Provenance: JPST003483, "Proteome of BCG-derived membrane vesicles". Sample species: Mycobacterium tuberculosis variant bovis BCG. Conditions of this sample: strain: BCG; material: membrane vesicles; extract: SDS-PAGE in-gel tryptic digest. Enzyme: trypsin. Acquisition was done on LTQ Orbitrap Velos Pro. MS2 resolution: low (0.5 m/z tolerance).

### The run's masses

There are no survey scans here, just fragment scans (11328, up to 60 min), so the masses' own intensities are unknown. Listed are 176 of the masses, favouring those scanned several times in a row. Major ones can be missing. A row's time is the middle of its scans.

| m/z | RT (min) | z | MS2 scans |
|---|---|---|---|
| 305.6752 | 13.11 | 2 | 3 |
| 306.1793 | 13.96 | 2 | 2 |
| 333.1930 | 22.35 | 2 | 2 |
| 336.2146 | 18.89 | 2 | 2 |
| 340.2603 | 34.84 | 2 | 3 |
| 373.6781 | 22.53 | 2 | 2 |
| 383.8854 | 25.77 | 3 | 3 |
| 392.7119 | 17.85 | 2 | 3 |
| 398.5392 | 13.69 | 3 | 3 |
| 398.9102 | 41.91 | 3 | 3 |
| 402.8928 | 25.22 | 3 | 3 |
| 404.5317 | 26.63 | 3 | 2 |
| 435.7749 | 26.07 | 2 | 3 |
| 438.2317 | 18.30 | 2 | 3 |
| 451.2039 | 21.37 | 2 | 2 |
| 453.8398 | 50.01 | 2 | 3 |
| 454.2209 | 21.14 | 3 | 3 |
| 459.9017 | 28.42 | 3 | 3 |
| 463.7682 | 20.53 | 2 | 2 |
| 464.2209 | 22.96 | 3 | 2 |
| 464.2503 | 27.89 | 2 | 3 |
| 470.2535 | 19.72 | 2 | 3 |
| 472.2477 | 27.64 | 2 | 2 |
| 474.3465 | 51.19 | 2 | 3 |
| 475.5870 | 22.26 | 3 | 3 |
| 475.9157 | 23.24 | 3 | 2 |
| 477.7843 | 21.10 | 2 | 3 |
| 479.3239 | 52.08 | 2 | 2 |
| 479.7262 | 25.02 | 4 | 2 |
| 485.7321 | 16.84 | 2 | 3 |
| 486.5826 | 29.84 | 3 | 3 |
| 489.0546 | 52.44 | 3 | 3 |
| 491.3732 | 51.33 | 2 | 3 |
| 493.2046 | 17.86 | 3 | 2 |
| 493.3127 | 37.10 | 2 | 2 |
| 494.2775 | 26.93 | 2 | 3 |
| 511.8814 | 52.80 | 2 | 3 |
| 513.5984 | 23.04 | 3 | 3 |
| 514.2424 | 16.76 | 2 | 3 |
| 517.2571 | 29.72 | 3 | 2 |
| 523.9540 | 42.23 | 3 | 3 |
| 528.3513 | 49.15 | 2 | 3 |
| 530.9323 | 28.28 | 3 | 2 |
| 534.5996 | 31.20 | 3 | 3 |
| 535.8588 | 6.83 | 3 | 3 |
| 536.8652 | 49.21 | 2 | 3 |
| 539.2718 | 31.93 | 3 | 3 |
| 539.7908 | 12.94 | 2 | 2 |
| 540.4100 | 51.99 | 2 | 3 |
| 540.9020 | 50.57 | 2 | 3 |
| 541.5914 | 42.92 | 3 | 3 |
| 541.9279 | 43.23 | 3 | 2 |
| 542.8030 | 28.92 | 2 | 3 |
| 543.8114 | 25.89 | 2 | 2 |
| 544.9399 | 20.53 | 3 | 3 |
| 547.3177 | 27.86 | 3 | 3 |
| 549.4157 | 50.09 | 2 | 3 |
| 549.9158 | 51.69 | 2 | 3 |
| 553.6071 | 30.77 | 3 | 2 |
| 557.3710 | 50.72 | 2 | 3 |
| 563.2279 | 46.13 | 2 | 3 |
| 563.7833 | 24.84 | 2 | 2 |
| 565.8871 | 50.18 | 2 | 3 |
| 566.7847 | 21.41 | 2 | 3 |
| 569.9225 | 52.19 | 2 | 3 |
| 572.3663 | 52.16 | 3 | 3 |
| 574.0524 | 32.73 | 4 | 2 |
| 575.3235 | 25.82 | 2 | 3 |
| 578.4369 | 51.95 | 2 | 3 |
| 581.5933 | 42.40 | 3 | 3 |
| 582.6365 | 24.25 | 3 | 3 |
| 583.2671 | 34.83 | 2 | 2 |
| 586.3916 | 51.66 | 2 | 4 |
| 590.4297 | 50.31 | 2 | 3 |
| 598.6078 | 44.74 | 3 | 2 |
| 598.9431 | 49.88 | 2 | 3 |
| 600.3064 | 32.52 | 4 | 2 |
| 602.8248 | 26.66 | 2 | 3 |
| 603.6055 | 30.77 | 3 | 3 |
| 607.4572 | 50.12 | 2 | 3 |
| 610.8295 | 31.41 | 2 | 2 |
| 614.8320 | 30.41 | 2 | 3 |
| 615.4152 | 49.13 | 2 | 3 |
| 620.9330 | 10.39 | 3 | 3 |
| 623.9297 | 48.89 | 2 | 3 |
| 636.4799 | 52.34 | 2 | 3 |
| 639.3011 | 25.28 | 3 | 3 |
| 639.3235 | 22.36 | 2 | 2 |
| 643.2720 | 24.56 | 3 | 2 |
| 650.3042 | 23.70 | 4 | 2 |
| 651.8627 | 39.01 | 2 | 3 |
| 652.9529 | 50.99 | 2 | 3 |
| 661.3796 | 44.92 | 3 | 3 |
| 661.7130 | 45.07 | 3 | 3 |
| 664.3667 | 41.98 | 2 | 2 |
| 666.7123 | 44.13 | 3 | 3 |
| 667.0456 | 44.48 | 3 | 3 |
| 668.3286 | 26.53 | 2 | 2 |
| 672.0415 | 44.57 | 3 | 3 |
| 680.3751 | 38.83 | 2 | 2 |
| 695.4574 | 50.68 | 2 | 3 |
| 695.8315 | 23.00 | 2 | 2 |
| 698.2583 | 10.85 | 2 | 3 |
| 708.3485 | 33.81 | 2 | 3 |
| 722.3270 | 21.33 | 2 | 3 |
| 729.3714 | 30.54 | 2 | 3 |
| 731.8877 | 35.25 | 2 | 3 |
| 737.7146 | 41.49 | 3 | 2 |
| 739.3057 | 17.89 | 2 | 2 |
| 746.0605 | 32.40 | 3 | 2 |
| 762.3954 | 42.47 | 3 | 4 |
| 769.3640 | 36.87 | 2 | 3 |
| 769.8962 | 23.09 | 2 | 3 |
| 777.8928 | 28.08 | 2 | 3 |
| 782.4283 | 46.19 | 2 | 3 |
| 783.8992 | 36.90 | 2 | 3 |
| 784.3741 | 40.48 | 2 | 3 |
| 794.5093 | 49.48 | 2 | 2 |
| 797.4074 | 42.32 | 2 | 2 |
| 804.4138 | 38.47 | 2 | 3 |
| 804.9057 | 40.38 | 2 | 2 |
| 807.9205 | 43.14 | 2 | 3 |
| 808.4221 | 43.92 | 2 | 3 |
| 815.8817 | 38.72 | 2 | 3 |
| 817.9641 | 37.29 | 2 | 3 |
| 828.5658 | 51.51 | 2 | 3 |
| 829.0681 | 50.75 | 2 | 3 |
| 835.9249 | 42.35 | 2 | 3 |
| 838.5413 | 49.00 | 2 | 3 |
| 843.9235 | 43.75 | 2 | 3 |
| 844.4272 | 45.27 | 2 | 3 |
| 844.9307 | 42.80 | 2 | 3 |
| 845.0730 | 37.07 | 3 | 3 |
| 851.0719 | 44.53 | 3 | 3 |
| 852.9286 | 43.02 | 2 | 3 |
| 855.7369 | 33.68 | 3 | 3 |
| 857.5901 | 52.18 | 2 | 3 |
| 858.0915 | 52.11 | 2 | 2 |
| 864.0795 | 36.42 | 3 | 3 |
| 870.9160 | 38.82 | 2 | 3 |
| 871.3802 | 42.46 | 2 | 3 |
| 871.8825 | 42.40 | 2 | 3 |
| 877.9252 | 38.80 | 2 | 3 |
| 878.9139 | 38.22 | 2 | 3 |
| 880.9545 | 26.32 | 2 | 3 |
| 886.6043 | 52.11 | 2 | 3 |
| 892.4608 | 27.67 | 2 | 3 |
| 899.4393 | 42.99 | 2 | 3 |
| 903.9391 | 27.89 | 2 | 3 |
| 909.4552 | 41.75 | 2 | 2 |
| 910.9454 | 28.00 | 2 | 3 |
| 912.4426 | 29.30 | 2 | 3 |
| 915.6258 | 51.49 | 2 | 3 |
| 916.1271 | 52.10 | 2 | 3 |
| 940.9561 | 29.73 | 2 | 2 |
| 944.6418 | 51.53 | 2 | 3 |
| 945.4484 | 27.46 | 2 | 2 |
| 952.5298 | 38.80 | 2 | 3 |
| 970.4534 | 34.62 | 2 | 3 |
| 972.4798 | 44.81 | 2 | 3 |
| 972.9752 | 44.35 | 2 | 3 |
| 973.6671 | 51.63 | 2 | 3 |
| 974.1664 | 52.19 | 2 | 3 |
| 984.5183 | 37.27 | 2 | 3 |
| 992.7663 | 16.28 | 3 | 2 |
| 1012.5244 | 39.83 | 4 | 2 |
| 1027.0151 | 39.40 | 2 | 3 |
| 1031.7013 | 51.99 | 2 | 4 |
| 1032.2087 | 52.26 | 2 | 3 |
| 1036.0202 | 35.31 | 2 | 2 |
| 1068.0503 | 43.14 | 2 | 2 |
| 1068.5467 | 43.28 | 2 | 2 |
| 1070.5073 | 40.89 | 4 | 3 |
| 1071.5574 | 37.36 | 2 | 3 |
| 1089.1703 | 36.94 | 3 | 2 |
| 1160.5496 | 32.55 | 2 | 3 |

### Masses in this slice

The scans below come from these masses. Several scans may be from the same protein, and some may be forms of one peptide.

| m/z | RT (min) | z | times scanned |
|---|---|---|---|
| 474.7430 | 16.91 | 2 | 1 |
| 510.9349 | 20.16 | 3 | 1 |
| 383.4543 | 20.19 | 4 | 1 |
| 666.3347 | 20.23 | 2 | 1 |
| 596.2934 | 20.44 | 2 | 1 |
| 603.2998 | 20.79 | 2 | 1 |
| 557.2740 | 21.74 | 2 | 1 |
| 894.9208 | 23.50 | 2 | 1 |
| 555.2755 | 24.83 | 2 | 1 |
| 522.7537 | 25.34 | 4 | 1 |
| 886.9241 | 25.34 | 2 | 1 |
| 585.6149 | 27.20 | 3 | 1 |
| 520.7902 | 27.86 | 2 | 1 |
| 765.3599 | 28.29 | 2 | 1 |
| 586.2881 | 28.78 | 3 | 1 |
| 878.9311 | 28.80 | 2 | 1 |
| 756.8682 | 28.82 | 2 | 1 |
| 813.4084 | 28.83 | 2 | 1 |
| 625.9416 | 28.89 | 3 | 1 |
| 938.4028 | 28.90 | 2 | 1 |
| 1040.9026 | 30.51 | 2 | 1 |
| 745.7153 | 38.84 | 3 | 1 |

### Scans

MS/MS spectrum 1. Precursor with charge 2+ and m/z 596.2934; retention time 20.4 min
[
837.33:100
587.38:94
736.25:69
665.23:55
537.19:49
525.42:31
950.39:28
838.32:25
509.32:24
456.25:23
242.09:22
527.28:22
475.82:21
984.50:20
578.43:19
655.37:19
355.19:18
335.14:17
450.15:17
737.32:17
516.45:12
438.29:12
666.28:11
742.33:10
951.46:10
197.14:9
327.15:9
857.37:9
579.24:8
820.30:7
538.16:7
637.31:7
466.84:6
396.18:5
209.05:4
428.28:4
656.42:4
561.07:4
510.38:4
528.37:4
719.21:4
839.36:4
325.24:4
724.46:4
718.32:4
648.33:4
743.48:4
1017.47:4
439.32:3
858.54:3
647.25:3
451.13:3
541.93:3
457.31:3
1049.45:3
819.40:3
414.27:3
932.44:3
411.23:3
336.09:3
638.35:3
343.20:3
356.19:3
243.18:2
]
Top candidate: AAVLTAQSDC[Carbamidomethyl]R, 99%
Labelled peaks: 242.09 -> b3 | 327.15 -> a4 | 335.14 -> y2 | 355.19 -> b4 | 356.19 -> b4 13C | 428.28 -> a5 | 438.29 -> b5-H2O | 439.32 -> b5-H2O 13C | 450.15 -> y3 | 451.13 -> y3 13C | 456.25 -> b5 | 457.31 -> b5 13C | 475.82 -> y8^2 | 509.32 -> b6-H2O | 510.38 -> b6-H2O 13C | 516.45 -> y9-H2O^2 | 525.42 -> y9^2 | 527.28 -> b6 | 528.37 -> b6 13C | 537.19 -> y4 | 538.16 -> y4 13C | 587.38 -> prec-H2O^2 | 637.31 -> b7-H2O | 647.25 -> y5-H2O | 655.37 -> b7 | 656.42 -> b7 13C | 665.23 -> y5 | 666.28 -> y5 13C | 718.32 -> y6-H2O | 719.21 -> y6-NH3 | 724.46 -> b8-H2O | 736.25 -> y6 | 737.32 -> y6 13C | 742.33 -> b8 | 743.48 -> b8 13C | 819.40 -> y7-H2O | 820.30 -> y7-NH3 | 837.33 -> y7 | 838.32 -> y7 13C | 857.37 -> b9 | 858.54 -> b9 13C | 932.44 -> y8-H2O | 950.39 -> y8 | 951.46 -> y8 13C | 1017.47 -> b10 | 1049.45 -> y9

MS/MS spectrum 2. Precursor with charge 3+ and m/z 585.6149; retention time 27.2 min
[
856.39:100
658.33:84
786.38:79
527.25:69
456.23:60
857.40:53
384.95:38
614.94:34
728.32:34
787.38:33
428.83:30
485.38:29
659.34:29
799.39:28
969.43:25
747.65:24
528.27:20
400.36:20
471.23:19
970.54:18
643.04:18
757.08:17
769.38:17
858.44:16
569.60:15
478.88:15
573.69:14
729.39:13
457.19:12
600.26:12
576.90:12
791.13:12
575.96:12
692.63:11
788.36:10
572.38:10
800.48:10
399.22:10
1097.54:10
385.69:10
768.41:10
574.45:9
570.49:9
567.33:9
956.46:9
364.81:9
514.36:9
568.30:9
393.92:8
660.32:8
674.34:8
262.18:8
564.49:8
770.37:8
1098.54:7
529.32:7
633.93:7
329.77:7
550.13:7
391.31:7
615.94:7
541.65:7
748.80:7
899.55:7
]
Top candidate: M[Oxidation]LE[Dehydrated]VEQAGIQMAGHSR, 80%; alternatively M[Oxidation]LEVE[Dehydrated]QAGIQMAGHSR, 5%
Labelled peaks for the first candidate: 262.18 -> y2 | 329.77 -> y6^2 | 393.92 -> y7^2 | 399.22 -> y3 | 428.83 -> b8^2 | 456.23 -> y4 | 457.19 -> y4 13C | 471.23 -> b4 | 478.88 -> y9^2 | 485.38 -> b9^2 | 514.36 -> y10^2 | 527.25 -> y5 | 528.27 -> y5 13C | 600.26 -> b5 | 614.94 -> b11^2 | 633.93 -> y12-H2O^2 | 643.04 -> y12^2 | 658.33 -> y6 | 659.34 -> y6 13C | 692.63 -> y13^2 | 728.32 -> b6 | 729.39 -> b6 13C | 747.65 -> b14^2 or y14^2 | 769.38 -> y7-NH3 | 770.37 -> y7-NH3 13C | 786.38 -> y7 | 787.38 -> y7 13C | 791.13 -> b15^2 | 799.39 -> b7 | 800.48 -> b7 13C | 856.39 -> b8 | 857.40 -> b8 13C | 899.55 -> y8 | 956.46 -> y9 | 969.43 -> b9 | 970.54 -> b9 13C | 1097.54 -> b10 | 1098.54 -> b10 13C

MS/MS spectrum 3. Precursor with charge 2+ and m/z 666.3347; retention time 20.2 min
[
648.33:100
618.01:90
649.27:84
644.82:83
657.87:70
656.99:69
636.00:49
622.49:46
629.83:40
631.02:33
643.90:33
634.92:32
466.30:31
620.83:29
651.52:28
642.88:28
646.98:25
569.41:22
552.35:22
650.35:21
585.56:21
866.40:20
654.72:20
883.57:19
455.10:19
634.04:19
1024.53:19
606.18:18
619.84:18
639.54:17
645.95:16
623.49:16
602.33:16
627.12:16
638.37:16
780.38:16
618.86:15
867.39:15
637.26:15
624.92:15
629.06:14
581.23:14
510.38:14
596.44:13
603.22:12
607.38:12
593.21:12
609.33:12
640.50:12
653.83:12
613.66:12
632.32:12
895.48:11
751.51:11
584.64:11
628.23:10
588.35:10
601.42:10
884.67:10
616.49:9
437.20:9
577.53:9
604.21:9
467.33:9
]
Top candidate: PPLEDAKDQYR, 99%
Labelled peaks: 437.20 -> b4 | 466.30 -> y3 | 467.33 -> y3 13C | 552.35 -> b5 | 581.23 -> y4 | 618.01 -> y10^2 | 656.99 -> prec-H2O^2 | 751.51 -> b7 | 780.38 -> y6 | 866.40 -> b8 | 895.48 -> y7 | 1024.53 -> y8

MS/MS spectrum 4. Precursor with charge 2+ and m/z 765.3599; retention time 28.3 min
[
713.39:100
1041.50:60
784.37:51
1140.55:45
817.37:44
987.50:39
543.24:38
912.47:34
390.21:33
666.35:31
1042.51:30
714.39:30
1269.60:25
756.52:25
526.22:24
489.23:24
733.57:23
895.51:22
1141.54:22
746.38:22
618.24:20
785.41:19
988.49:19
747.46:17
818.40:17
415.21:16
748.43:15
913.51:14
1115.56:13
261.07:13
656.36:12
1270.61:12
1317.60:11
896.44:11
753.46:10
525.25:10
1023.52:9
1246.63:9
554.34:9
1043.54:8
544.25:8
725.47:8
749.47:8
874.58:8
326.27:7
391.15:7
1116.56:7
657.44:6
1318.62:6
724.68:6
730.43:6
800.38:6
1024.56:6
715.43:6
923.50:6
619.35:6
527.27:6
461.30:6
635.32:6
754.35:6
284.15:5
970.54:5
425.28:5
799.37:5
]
Top candidate: M[Oxidation]LEVEQAGIQMAGH, 99%
Labelled peaks: 261.07 -> b2 | 284.15 -> y3 | 390.21 -> b3 | 391.15 -> b3 13C | 415.21 -> y4 | 461.30 -> a4 | 489.23 -> b4 | 525.25 -> y5-H2O | 526.22 -> y5-NH3 | 527.27 -> y5-NH3 13C | 543.24 -> y5 | 544.25 -> y5 13C | 618.24 -> b5 | 619.35 -> b5 13C | 635.32 -> y12^2 | 656.36 -> y6 | 657.44 -> y6 13C | 713.39 -> y7 | 714.39 -> y7 13C | 746.38 -> b6 | 756.52 -> prec-H2O^2 | 784.37 -> y8 | 785.41 -> y8 13C | 799.37 -> b7-H2O | 800.38 -> b7-NH3 | 817.37 -> b7 | 818.40 -> b7 13C | 874.58 -> b8 | 895.51 -> y9-NH3 | 896.44 -> y9-NH3 13C | 912.47 -> y9 | 913.51 -> y9 13C | 970.54 -> b9-NH3 | 987.50 -> b9 | 988.49 -> b9 13C | 1023.52 -> y10-H2O | 1041.50 -> y10 | 1042.51 -> y10 13C | 1115.56 -> b10 | 1116.56 -> b10 13C | 1140.55 -> y11 | 1141.54 -> y11 13C | 1246.63 -> b11 | 1269.60 -> y12 | 1270.61 -> y12 13C | 1317.60 -> b12 | 1318.62 -> b12 13C

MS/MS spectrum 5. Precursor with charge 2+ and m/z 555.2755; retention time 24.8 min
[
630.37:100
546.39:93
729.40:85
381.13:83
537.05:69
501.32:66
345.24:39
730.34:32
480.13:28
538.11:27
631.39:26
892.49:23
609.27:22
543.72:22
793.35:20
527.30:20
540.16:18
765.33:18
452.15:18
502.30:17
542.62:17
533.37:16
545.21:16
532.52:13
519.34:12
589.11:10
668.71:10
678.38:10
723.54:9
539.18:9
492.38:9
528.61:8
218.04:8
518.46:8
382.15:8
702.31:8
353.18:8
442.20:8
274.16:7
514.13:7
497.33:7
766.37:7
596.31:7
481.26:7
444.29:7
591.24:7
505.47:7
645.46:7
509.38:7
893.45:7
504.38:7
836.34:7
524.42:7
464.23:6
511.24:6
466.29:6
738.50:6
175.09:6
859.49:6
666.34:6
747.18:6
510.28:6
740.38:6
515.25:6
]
Top candidate: C[Carbamidomethyl]GYVEGVAVR, 99%
Labelled peaks: 175.09 -> y1 | 218.04 -> b2 | 274.16 -> y2 | 345.24 -> y3 | 353.18 -> a3 | 381.13 -> b3 | 382.15 -> b3 13C | 444.29 -> y4 | 452.15 -> a4 | 480.13 -> b4 | 481.26 -> b4 13C | 501.32 -> y5 | 502.30 -> y5 13C | 546.39 -> prec-H2O^2 | 591.24 -> b5-H2O | 609.27 -> b5 | 630.37 -> y6 | 631.39 -> y6 13C | 666.34 -> b6 | 729.40 -> y7 | 730.34 -> y7 13C | 765.33 -> b7 | 766.37 -> b7 13C | 836.34 -> b8 | 892.49 -> y8 | 893.45 -> y8 13C

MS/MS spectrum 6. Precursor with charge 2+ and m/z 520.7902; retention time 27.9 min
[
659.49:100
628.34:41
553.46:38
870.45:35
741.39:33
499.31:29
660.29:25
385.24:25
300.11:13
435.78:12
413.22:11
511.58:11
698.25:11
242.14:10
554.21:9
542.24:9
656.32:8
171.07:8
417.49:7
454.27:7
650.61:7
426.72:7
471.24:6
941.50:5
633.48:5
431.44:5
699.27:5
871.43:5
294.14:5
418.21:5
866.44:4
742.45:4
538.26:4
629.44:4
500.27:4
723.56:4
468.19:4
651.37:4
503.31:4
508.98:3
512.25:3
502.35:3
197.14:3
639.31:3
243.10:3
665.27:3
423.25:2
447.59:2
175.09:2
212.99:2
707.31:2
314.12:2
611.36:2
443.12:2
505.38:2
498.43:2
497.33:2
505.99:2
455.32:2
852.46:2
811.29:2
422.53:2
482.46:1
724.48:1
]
Top candidate: VAELENPLR, 99%
Labelled peaks: 171.07 -> b2 | 175.09 -> y1 | 300.11 -> b3 | 385.24 -> y3 | 413.22 -> b4 | 435.78 -> y7^2 | 471.24 -> y8^2 | 499.31 -> y4 | 500.27 -> y4 13C | 511.58 -> prec-H2O^2 | 542.24 -> b5 | 611.36 -> y5-NH3 | 628.34 -> y5 | 629.44 -> y5 13C | 639.31 -> b6-NH3 | 656.32 -> b6 | 741.39 -> y6 | 742.45 -> y6 13C | 852.46 -> y7-H2O | 866.44 -> b8 | 870.45 -> y7 | 871.43 -> y7 13C | 941.50 -> y8

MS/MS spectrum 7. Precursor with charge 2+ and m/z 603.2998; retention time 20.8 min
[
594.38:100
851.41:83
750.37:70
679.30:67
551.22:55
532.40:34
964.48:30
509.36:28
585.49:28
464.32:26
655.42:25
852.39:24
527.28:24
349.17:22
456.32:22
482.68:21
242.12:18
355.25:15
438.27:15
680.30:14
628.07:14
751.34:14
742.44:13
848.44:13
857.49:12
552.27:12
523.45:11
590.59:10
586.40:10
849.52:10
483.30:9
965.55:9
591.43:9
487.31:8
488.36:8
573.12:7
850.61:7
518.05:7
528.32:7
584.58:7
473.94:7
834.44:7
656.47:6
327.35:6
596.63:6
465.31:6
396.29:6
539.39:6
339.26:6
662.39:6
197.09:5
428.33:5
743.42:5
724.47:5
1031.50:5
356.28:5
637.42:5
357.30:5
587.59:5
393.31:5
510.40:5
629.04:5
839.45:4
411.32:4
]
Relative to scan 1, this peptide measures about 14.01 Da heavier. Shared peaks include that scan's b3, b4, b5, b6, b7, b8 and b9. Shifted by that mass: scan 1's b10 to 1031.50, y2 to 349.17, y3 to 464.32, y4 to 551.22, y5 to 679.30.
Top candidate: AAVLTAQSDC[Propionamide]R, 90%
Labelled peaks: 242.12 -> b3 | 327.35 -> a4 | 349.17 -> y2 | 355.25 -> b4 | 356.28 -> b4 13C | 428.33 -> a5 | 438.27 -> b5-H2O | 456.32 -> b5 | 464.32 -> y3 | 465.31 -> y3 13C | 482.68 -> y8^2 | 509.36 -> b6-H2O | 510.40 -> b6-H2O 13C | 523.45 -> y9-H2O^2 | 527.28 -> b6 | 528.32 -> b6 13C | 532.40 -> y9^2 | 551.22 -> y4 | 552.27 -> y4 13C | 594.38 -> prec-H2O^2 | 637.42 -> b7-H2O | 655.42 -> b7 | 656.47 -> b7 13C | 679.30 -> y5 | 680.30 -> y5 13C | 724.47 -> b8-H2O | 742.44 -> b8 | 743.42 -> b8 13C | 750.37 -> y6 | 751.34 -> y6 13C | 834.44 -> y7-NH3 | 839.45 -> b9-H2O | 851.41 -> y7 | 852.39 -> y7 13C | 857.49 -> b9 | 964.48 -> y8 | 965.55 -> y8 13C | 1031.50 -> b10

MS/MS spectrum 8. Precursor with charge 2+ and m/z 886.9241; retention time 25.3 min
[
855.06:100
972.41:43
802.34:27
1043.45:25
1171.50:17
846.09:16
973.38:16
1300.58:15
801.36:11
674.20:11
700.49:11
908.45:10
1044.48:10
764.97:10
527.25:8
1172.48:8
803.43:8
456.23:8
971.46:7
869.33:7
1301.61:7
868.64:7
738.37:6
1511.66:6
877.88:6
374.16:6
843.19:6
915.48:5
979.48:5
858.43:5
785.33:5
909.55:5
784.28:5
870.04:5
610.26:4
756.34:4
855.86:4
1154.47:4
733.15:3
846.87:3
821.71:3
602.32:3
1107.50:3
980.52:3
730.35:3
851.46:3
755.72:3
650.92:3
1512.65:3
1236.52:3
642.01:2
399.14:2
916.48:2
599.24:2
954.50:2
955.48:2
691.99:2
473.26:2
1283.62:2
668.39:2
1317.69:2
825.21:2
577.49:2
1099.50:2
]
Top candidate: MLEVEQAGIQM[Oxidation]AGHSR, 99%
Labelled peaks: 374.16 -> b3 | 399.14 -> y3 | 456.23 -> y4 | 473.26 -> b4 | 527.25 -> y5 | 602.32 -> b5 | 650.92 -> y12^2 | 674.20 -> y6 | 700.49 -> y13^2 | 730.35 -> b6 | 764.97 -> y14^2 | 785.33 -> y7-NH3 | 801.36 -> b7 | 802.34 -> y7 | 803.43 -> y7 13C | 858.43 -> b8 | 877.88 -> prec-H2O^2 | 915.48 -> y8 | 916.48 -> y8 13C | 971.46 -> b9 | 972.41 -> y9 | 973.38 -> y9 13C | 1043.45 -> y10 | 1044.48 -> y10 13C | 1099.50 -> b10 | 1154.47 -> y11-NH3 | 1171.50 -> y11 | 1172.48 -> y11 13C | 1283.62 -> y12-NH3 | 1300.58 -> y12 | 1301.61 -> y12 13C | 1317.69 -> b12

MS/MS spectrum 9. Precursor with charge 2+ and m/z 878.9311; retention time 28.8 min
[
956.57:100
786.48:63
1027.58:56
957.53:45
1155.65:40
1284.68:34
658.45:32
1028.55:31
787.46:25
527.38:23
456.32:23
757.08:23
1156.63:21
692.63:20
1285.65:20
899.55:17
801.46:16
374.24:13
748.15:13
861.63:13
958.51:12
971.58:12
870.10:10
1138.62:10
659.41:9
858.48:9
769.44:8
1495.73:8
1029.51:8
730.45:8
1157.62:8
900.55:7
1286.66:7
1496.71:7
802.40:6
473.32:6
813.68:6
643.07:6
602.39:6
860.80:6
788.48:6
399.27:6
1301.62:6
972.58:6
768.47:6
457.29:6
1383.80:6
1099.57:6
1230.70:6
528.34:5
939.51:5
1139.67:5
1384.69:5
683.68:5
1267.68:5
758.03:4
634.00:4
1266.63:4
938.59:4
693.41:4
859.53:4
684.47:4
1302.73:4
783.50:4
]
Against scan 8, this peptide measures about 15.99 Da lighter. Recurring here: scan 8's b6, b7, b8, b9, b10, y3, y4 and y5. Shifted by that mass: that scan's b12 to 1301.62, y6 to 658.45, y7 to 786.48, y8 to 899.55, y9 to 956.57.
Top candidate: MLEVEQAGIQMAGHSR, 99%
Labelled peaks: 374.24 -> b3 | 399.27 -> y3 | 456.32 -> y4 | 457.29 -> y4 13C | 473.32 -> b4 | 527.38 -> y5 | 528.34 -> y5 13C | 602.39 -> b5 | 643.07 -> y12^2 | 658.45 -> y6 | 659.41 -> y6 13C | 692.63 -> y13^2 | 730.45 -> b6 | 757.08 -> y14^2 | 768.47 -> y7-H2O | 769.44 -> y7-NH3 | 783.50 -> b7-H2O | 786.48 -> y7 | 787.46 -> y7 13C | 801.46 -> b7 | 802.40 -> b7 13C | 813.68 -> y15^2 | 858.48 -> b8 | 859.53 -> b8 13C | 870.10 -> prec-H2O^2 | 899.55 -> y8 | 900.55 -> y8 13C | 938.59 -> y9-H2O | 939.51 -> y9-NH3 | 956.57 -> y9 | 957.53 -> y9 13C | 971.58 -> b9 | 972.58 -> b9 13C | 1027.58 -> y10 | 1028.55 -> y10 13C | 1099.57 -> b10 | 1138.62 -> y11-NH3 | 1139.67 -> y11-NH3 13C | 1155.65 -> y11 | 1156.63 -> y11 13C | 1230.70 -> b11 | 1266.63 -> y12-H2O | 1267.68 -> y12-NH3 | 1284.68 -> y12 | 1285.65 -> y12 13C | 1301.62 -> b12 | 1302.73 -> b12 13C | 1383.80 -> y13 | 1384.69 -> y13 13C | 1495.73 -> b14 | 1496.71 -> b14 13C

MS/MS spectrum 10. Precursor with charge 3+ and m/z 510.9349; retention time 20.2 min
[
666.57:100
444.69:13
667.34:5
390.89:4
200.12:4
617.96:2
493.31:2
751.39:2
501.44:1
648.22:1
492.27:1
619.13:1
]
Top candidate: AKPPLEDAKDQYR, 90%
Labelled peaks: 200.12 -> b2 | 390.89 -> y6^2 | 444.69 -> y11^3 | 617.96 -> y10^2 | 666.57 -> y11^2 | 751.39 -> b7

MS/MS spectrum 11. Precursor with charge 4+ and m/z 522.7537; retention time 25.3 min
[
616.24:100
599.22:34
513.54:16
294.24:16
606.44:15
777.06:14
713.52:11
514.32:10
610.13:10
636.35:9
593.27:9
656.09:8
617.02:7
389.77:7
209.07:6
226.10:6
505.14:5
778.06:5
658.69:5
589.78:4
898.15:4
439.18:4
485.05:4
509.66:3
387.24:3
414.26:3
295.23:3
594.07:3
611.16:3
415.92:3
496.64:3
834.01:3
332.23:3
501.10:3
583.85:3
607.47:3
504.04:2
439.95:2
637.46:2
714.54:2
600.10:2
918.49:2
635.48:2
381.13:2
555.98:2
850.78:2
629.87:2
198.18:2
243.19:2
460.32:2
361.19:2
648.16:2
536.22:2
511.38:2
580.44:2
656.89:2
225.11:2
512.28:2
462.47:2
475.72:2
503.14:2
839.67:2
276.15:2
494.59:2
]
Top candidate: NKPADHDVYFAGHGGVEFK, 99%
Labelled peaks: 226.10 -> b2-NH3 | 243.19 -> b2 | 294.24 -> y2 | 599.22 -> b17^3 | 606.44 -> y11^2 | 610.13 -> y17-H2O^3 | 616.24 -> y17^3 | 629.87 -> b11^2 | 636.35 -> y6 | 637.46 -> y6 13C | 656.09 -> y12^2 | 713.52 -> y13^2 | 898.15 -> b17^2

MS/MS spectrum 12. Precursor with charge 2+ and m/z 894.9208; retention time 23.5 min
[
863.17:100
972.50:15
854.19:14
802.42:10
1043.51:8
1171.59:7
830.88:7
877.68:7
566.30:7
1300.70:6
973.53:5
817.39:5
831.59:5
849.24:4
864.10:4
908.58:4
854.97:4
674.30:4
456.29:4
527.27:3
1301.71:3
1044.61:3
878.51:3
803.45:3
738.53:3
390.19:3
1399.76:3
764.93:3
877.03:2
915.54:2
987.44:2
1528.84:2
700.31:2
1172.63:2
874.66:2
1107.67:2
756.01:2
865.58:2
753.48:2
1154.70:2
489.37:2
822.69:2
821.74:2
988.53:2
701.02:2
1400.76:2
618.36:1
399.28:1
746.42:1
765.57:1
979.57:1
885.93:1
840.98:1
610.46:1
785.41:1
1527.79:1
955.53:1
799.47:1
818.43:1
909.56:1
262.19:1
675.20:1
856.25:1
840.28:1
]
Relative to scan 8, the neutral mass is about 15.99 Da heavier. Shared peaks include scan 8's y7, y8, y9, y10, y11, y12, y13^2 and y14^2. Shifted by that mass: scan 8's b3 to 390.19, b7 to 817.39, b9 to 987.44.
Top candidate: M[Oxidation]LEVEQAGIQM[Oxidation]AGHSR, 99%
Labelled peaks: 262.19 -> y2 | 390.19 -> b3 | 399.28 -> y3 | 456.29 -> y4 | 527.27 -> y5 | 674.30 -> y6 | 675.20 -> y6 13C | 700.31 -> y13^2 | 764.93 -> y14^2 | 802.42 -> y7 | 803.45 -> y7 13C | 817.39 -> b7 | 818.43 -> b7 13C | 915.54 -> y8 | 972.50 -> y9 | 973.53 -> y9 13C | 987.44 -> b9 | 988.53 -> b9 13C | 1043.51 -> y10 | 1044.61 -> y10 13C | 1171.59 -> y11 | 1172.63 -> y11 13C | 1300.70 -> y12 | 1301.71 -> y12 13C | 1399.76 -> y13 | 1400.76 -> y13 13C | 1528.84 -> y14

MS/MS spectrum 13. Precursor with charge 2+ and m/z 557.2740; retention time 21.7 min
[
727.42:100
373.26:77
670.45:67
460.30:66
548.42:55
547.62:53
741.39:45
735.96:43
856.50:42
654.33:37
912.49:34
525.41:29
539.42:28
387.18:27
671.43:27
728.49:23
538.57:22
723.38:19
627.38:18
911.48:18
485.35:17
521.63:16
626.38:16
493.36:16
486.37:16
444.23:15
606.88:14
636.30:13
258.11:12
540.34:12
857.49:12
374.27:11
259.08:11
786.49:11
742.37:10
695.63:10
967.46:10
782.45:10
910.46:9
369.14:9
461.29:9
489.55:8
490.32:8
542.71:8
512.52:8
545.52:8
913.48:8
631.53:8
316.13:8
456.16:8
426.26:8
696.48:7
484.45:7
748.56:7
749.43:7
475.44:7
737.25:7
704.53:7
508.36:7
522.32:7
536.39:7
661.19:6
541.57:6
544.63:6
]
Top candidate: AGEEGPLSPEK, 99%
Labelled peaks: 258.11 -> b3 | 369.14 -> b4-H2O | 373.26 -> y3 | 374.27 -> y3 13C | 387.18 -> b4 | 426.26 -> b5-H2O | 444.23 -> b5 | 460.30 -> y4 | 461.29 -> y4 13C | 493.36 -> y9^2 | 548.42 -> prec-H2O^2 | 626.38 -> a7 | 636.30 -> b7-H2O | 654.33 -> b7 | 670.45 -> y6 | 671.43 -> y6 13C | 723.38 -> b8-H2O | 727.42 -> y7 | 728.49 -> y7 13C | 741.39 -> b8 | 742.37 -> b8 13C | 856.50 -> y8 | 857.49 -> y8 13C | 967.46 -> b10

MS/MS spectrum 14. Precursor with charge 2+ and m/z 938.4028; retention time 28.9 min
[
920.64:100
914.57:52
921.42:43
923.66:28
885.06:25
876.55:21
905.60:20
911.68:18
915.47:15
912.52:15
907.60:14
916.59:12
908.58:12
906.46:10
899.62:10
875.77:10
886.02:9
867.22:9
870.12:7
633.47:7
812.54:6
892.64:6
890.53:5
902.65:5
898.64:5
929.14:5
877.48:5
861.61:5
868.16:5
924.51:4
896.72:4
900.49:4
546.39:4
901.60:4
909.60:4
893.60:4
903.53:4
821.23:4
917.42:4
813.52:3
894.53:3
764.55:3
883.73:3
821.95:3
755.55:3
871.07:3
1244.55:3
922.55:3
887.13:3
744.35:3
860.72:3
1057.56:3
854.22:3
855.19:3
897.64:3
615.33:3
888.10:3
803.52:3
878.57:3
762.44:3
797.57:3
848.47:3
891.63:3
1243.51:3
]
Top candidate: unidentified

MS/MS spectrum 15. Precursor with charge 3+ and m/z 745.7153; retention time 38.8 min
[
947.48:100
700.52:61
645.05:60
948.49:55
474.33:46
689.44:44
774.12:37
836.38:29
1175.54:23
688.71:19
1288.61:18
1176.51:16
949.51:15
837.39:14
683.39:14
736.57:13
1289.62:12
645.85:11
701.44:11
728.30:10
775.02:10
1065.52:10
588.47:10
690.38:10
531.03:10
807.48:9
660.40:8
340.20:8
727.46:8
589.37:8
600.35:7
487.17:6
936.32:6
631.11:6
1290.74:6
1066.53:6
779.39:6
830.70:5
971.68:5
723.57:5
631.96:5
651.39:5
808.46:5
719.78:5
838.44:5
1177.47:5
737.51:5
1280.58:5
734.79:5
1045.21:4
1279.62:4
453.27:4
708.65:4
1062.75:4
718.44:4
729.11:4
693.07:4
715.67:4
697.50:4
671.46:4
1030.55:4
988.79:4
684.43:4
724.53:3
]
Top candidate: FIGEEIFPGGQLPAQEDIFK, 90%
Labelled peaks: 474.33 -> y8^2 | 531.03 -> y9^2 | 588.47 -> b11^2 | 645.05 -> b12^2 | 651.39 -> y5 | 689.44 -> b6 | 690.38 -> b6 13C | 700.52 -> y13^2 | 774.12 -> y14^2 | 779.39 -> y6 | 836.38 -> b7 | 837.39 -> b7 13C | 947.48 -> y8 | 948.49 -> y8 13C | 971.68 -> b18^2 | 1175.54 -> b11 | 1176.51 -> b11 13C | 1288.61 -> b12 | 1289.62 -> b12 13C

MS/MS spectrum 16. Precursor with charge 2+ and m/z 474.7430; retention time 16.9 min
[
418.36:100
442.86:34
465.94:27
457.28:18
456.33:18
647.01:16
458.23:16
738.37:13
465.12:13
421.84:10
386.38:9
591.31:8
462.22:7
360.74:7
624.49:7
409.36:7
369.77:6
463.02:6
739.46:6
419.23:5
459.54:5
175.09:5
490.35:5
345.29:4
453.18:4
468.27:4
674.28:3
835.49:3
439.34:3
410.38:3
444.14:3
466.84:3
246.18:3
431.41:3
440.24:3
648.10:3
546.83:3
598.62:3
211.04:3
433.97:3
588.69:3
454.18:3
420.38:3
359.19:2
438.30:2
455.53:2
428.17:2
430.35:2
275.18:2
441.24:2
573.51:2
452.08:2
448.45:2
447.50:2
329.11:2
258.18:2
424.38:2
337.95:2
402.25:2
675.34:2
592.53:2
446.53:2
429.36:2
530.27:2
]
Top candidate: LPM[Oxidation]TAGSGAK, 99%
Labelled peaks: 275.18 -> y3 | 345.29 -> y4-NH3 | 418.36 -> y9^2 | 465.94 -> prec-H2O^2 | 490.35 -> y6 | 530.27 -> b5 | 591.31 -> y7 | 674.28 -> b7 | 675.34 -> b7 13C | 738.37 -> y8 | 739.46 -> y8 13C | 835.49 -> y9

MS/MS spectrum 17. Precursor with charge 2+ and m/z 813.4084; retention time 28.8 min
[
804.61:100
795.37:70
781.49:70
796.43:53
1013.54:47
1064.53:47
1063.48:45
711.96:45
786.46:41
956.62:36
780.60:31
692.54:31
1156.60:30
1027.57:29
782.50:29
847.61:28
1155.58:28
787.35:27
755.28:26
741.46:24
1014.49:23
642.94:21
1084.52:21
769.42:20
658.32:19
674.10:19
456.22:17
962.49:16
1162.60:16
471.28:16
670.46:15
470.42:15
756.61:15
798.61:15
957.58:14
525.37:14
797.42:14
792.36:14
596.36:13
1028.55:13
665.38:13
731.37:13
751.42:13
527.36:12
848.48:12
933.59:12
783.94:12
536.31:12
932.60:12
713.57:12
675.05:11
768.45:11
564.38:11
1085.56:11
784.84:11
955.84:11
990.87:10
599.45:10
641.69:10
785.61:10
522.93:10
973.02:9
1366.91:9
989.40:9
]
Against scan 9, the neutral mass is about 131.05 Da lighter. Shared peaks include scan 9's y5, y6, y7, y9, y10, y11, y12^2 and y13^2. Shifted by that mass: scan 9's b5 to 471.28 (b4 here), b6 to 599.45 (b5 here), b7 to 670.46 (b6 here).
Top candidate: LEVEQAGIQMAGHSR, 99%
Labelled peaks: 456.22 -> y4 | 471.28 -> b4 | 527.36 -> y5 | 599.45 -> b5 | 642.94 -> y12^2 | 658.32 -> y6 | 670.46 -> b6 | 692.54 -> y13^2 | 768.45 -> y7-H2O | 769.42 -> y7-NH3 | 786.46 -> y7 | 787.35 -> y7 13C | 804.61 -> prec-H2O^2 | 956.62 -> y9 | 957.58 -> y9 13C | 1027.57 -> y10 | 1028.55 -> y10 13C | 1155.58 -> y11

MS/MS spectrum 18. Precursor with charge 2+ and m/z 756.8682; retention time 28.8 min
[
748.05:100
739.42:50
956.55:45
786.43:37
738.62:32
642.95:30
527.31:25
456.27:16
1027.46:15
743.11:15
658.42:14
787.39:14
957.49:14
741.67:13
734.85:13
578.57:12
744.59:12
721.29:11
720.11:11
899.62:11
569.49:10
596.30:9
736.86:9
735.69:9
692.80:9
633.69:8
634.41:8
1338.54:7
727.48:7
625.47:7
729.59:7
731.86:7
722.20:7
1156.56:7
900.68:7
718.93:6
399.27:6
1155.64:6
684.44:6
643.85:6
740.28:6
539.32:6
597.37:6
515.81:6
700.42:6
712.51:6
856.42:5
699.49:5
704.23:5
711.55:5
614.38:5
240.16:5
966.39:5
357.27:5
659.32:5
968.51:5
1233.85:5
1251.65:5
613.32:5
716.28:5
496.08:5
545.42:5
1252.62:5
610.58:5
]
Compared with scan 17, this peptide measures about 113.08 Da lighter. Recurring here: that scan's y5, y6, y7, y9, y10, y11, y12^2 and y13^2.
Top candidate: EVEQAGIQMAGHSR, 99%
Labelled peaks: 399.27 -> y3 | 456.27 -> y4 | 527.31 -> y5 | 539.32 -> b5-H2O | 569.49 -> y11-H2O^2 | 578.57 -> y11^2 | 596.30 -> b6-H2O | 614.38 -> b6 | 642.95 -> y12^2 | 658.42 -> y6 | 659.32 -> y6 13C | 692.80 -> y13^2 | 699.49 -> a7 | 727.48 -> b7 | 748.05 -> prec-H2O^2 | 786.43 -> y7 | 787.39 -> y7 13C | 899.62 -> y8 | 900.68 -> y8 13C | 956.55 -> y9 | 957.49 -> y9 13C | 968.51 -> b9-H2O | 1027.46 -> y10 | 1155.64 -> y11 | 1251.65 -> b12 | 1252.62 -> b12 13C | 1338.54 -> b13

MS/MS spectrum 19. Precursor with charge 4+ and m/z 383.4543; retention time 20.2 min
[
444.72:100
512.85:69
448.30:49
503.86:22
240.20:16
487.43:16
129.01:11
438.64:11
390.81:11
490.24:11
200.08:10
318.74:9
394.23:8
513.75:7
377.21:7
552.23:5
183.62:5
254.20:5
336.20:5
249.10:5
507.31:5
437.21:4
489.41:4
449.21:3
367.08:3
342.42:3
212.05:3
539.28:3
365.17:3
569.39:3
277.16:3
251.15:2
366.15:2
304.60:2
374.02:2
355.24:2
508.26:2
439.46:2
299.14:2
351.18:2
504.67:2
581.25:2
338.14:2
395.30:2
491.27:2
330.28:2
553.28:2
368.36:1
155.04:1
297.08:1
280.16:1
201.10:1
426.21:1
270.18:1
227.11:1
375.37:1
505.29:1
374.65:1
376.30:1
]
Same neutral mass as scan 10, at another charge and at about the same time. Shared peaks include scan 10's b2, y6^2 and y11^3.
Top candidate: AKPPLEDAKDQYR, 99%
Labelled peaks: 200.08 -> b2 | 318.74 -> b6^2 | 377.21 -> b4-NH3 | 390.81 -> y6^2 | 394.23 -> b4 | 395.30 -> b4 13C | 444.72 -> y11^3 | 448.30 -> y7^2 | 487.43 -> y12^3 | 490.24 -> b5-NH3 | 491.27 -> b5-NH3 13C | 503.86 -> y8-H2O^2 | 507.31 -> b5 | 512.85 -> y8^2 | 569.39 -> y9^2

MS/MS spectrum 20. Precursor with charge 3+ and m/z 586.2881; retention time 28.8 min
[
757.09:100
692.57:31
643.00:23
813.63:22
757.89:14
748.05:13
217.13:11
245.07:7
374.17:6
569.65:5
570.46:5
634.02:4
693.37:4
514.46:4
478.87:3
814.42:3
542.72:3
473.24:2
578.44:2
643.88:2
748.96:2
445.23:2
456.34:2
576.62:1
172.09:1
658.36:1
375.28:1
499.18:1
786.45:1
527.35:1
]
Same neutral mass as scan 9, in a different charge state and at about the same time. The peaks in common include scan 9's b3, b4, y12^2, y13^2, y14^2 and y15^2.
Top candidate: MLEVEQAGIQMAGHSR, 99%
Labelled peaks: 217.13 -> a2 | 374.17 -> b3 | 375.28 -> b3 13C | 473.24 -> b4 | 478.87 -> y9^2 | 514.46 -> y10^2 | 542.72 -> y15^3 | 578.44 -> y11^2 | 634.02 -> y12-H2O^2 | 643.00 -> y12^2 | 692.57 -> y13^2 | 748.05 -> y14-H2O^2 or b14^2 | 757.09 -> y14^2 | 813.63 -> y15^2

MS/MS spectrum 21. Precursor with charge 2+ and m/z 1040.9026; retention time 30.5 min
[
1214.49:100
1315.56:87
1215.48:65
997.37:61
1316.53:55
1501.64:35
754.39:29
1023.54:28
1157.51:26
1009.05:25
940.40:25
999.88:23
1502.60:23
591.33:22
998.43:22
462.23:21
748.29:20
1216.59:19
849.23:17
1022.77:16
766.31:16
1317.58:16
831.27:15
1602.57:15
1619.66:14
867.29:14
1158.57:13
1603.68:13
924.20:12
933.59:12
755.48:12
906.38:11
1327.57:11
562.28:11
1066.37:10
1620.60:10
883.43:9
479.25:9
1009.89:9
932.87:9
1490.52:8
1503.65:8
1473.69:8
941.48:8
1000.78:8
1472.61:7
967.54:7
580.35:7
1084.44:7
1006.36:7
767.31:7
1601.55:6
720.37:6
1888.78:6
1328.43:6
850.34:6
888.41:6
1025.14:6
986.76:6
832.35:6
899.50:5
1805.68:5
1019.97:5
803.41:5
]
Top candidate: TDM[Oxidation]DTWTGC[Carbamidomethyl]GGEYEWTR, 99%
Labelled peaks: 462.23 -> y3 | 479.25 -> b4 | 562.28 -> b5-H2O | 580.35 -> b5 | 591.33 -> y4 | 748.29 -> b6-H2O | 754.39 -> y5 | 755.48 -> y5 13C | 766.31 -> b6 | 767.31 -> b6 13C | 849.23 -> b7-H2O | 850.34 -> b7-H2O 13C | 867.29 -> b7 | 883.43 -> y6 | 906.38 -> b8-H2O | 932.87 -> y15^2 | 940.40 -> y7 | 941.48 -> y7 13C | 997.37 -> y8 | 998.43 -> y8 13C | 1066.37 -> b9-H2O | 1084.44 -> b9 | 1157.51 -> y9 | 1158.57 -> y9 13C | 1214.49 -> y10 | 1215.48 -> y10 13C | 1315.56 -> y11 | 1316.53 -> y11 13C | 1327.57 -> b12 | 1328.43 -> b12 13C | 1472.61 -> b13-H2O | 1490.52 -> b13 | 1501.64 -> y12 | 1502.60 -> y12 13C | 1601.55 -> b14-H2O | 1602.57 -> y13 or b14-NH3 | 1619.66 -> b14 | 1620.60 -> b14 13C | 1805.68 -> b15 | 1888.78 -> b16-H2O

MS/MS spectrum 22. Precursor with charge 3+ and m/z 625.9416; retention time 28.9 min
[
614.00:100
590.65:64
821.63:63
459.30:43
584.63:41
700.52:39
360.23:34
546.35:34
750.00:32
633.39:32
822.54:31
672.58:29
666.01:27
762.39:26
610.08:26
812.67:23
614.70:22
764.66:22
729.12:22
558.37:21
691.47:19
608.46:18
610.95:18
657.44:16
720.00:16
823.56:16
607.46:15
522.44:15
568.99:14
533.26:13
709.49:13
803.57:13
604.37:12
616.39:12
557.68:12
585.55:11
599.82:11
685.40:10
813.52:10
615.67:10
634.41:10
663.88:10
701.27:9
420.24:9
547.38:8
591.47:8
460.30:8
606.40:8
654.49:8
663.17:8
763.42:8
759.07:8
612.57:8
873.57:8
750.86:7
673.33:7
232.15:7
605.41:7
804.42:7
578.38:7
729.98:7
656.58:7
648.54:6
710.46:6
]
Top candidate: YANAIGSAELAESSVQGR and an iron(III) ion in place of three protons (+52.911 Da), position not fixed by the fragments, 90%
Labelled peaks: 232.15 -> y2 | 360.23 -> y3 | 420.24 -> b4 | 459.30 -> y4 | 460.30 -> y4 13C | 522.44 -> b10^2 | 533.26 -> b5 | 546.35 -> y5 | 547.38 -> y5 13C | 557.68 -> b11^2 | 616.39 -> y6-NH3 | 633.39 -> y6 | 634.41 -> y6 13C | 666.01 -> b13^2 | 672.58 -> y13^2 | 700.52 -> b14-H2O^2 | 709.49 -> b14^2 | 729.12 -> y14^2 | 750.00 -> b15-H2O^2 | 759.07 -> b15^2 | 762.39 -> y7 | 763.42 -> y7 13C | 764.66 -> y15^2 | 821.63 -> y16^2

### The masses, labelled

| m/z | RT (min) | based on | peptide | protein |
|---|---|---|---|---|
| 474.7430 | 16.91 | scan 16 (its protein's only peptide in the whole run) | LPM[Oxidation]TAGSGAK | kdgR (rests on one peptide) |
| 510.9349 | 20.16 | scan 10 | AKPPLEDAKDQYR | Lipoprotein LppA (A0A045JH74) |
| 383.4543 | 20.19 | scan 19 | AKPPLEDAKDQYR | Lipoprotein LppA (A0A045JH74) |
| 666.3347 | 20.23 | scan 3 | PPLEDAKDQYR | Lipoprotein LppA (A0A045JH74) |
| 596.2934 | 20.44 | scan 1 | AAVLTAQSDC[Carbamidomethyl]R | Lipoprotein LppA (A0A045JH74) |
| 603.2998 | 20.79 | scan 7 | AAVLTAQSDC[Propionamide]R | Lipoprotein LppA (A0A045JH74) |
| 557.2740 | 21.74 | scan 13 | AGEEGPLSPEK | Lipoprotein LppA (A0A045JH74) |
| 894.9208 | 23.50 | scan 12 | M[Oxidation]LEVEQAGIQM[Oxidation]AGHSR | pspA |
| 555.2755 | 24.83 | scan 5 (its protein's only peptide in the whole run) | C[Carbamidomethyl]GYVEGVAVR | aac (rests on one peptide) |
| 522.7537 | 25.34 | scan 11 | NKPADHDVYFAGHGGVEFK | Lipoprotein LppA (A0A045JH74) |
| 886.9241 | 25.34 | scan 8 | MLEVEQAGIQM[Oxidation]AGHSR | pspA |
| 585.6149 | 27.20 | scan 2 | M[Oxidation]LE[Dehydrated]VEQAGIQMAGHSR (site uncertain) | pspA |
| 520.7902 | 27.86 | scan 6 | VAELENPLR | Lipoprotein LppA (A0A045JH74) |
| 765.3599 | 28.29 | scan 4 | M[Oxidation]LEVEQAGIQMAGH | pspA |
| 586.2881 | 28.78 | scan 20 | MLEVEQAGIQMAGHSR | pspA |
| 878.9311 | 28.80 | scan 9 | MLEVEQAGIQMAGHSR | pspA |
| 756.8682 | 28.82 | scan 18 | EVEQAGIQMAGHSR | pspA |
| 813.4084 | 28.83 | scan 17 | LEVEQAGIQMAGHSR | pspA |
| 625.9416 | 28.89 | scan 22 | YANAIGSAELAESSVQGR + an iron(III) ion in place of three protons (+52.911 Da) (site open) | pspA |
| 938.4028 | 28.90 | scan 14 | not assigned | - |
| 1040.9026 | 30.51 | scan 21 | TDM[Oxidation]DTWTGC[Carbamidomethyl]GGEYEWTR | Lipoprotein LppA (A0A045JH74) |
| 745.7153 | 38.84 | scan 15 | FIGEEIFPGGQLPAQEDIFK | umaA |

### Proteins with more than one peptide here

- Scans 1, 3, 6, 7, 10, 11, 13, 19 and 21: 7 peptides of Lipoprotein LppA (lppA_4, A0A045JH74). These scans cover residues 28-60, 81-97, 140-158 and 164-174 of its 187 residues.
- Scans 2, 4, 8, 9, 12, 17, 18, 20 and 22: 5 peptides of PspA protein (pspA, P9WHP5). These scans cover residues 197-230 of its 270 residues.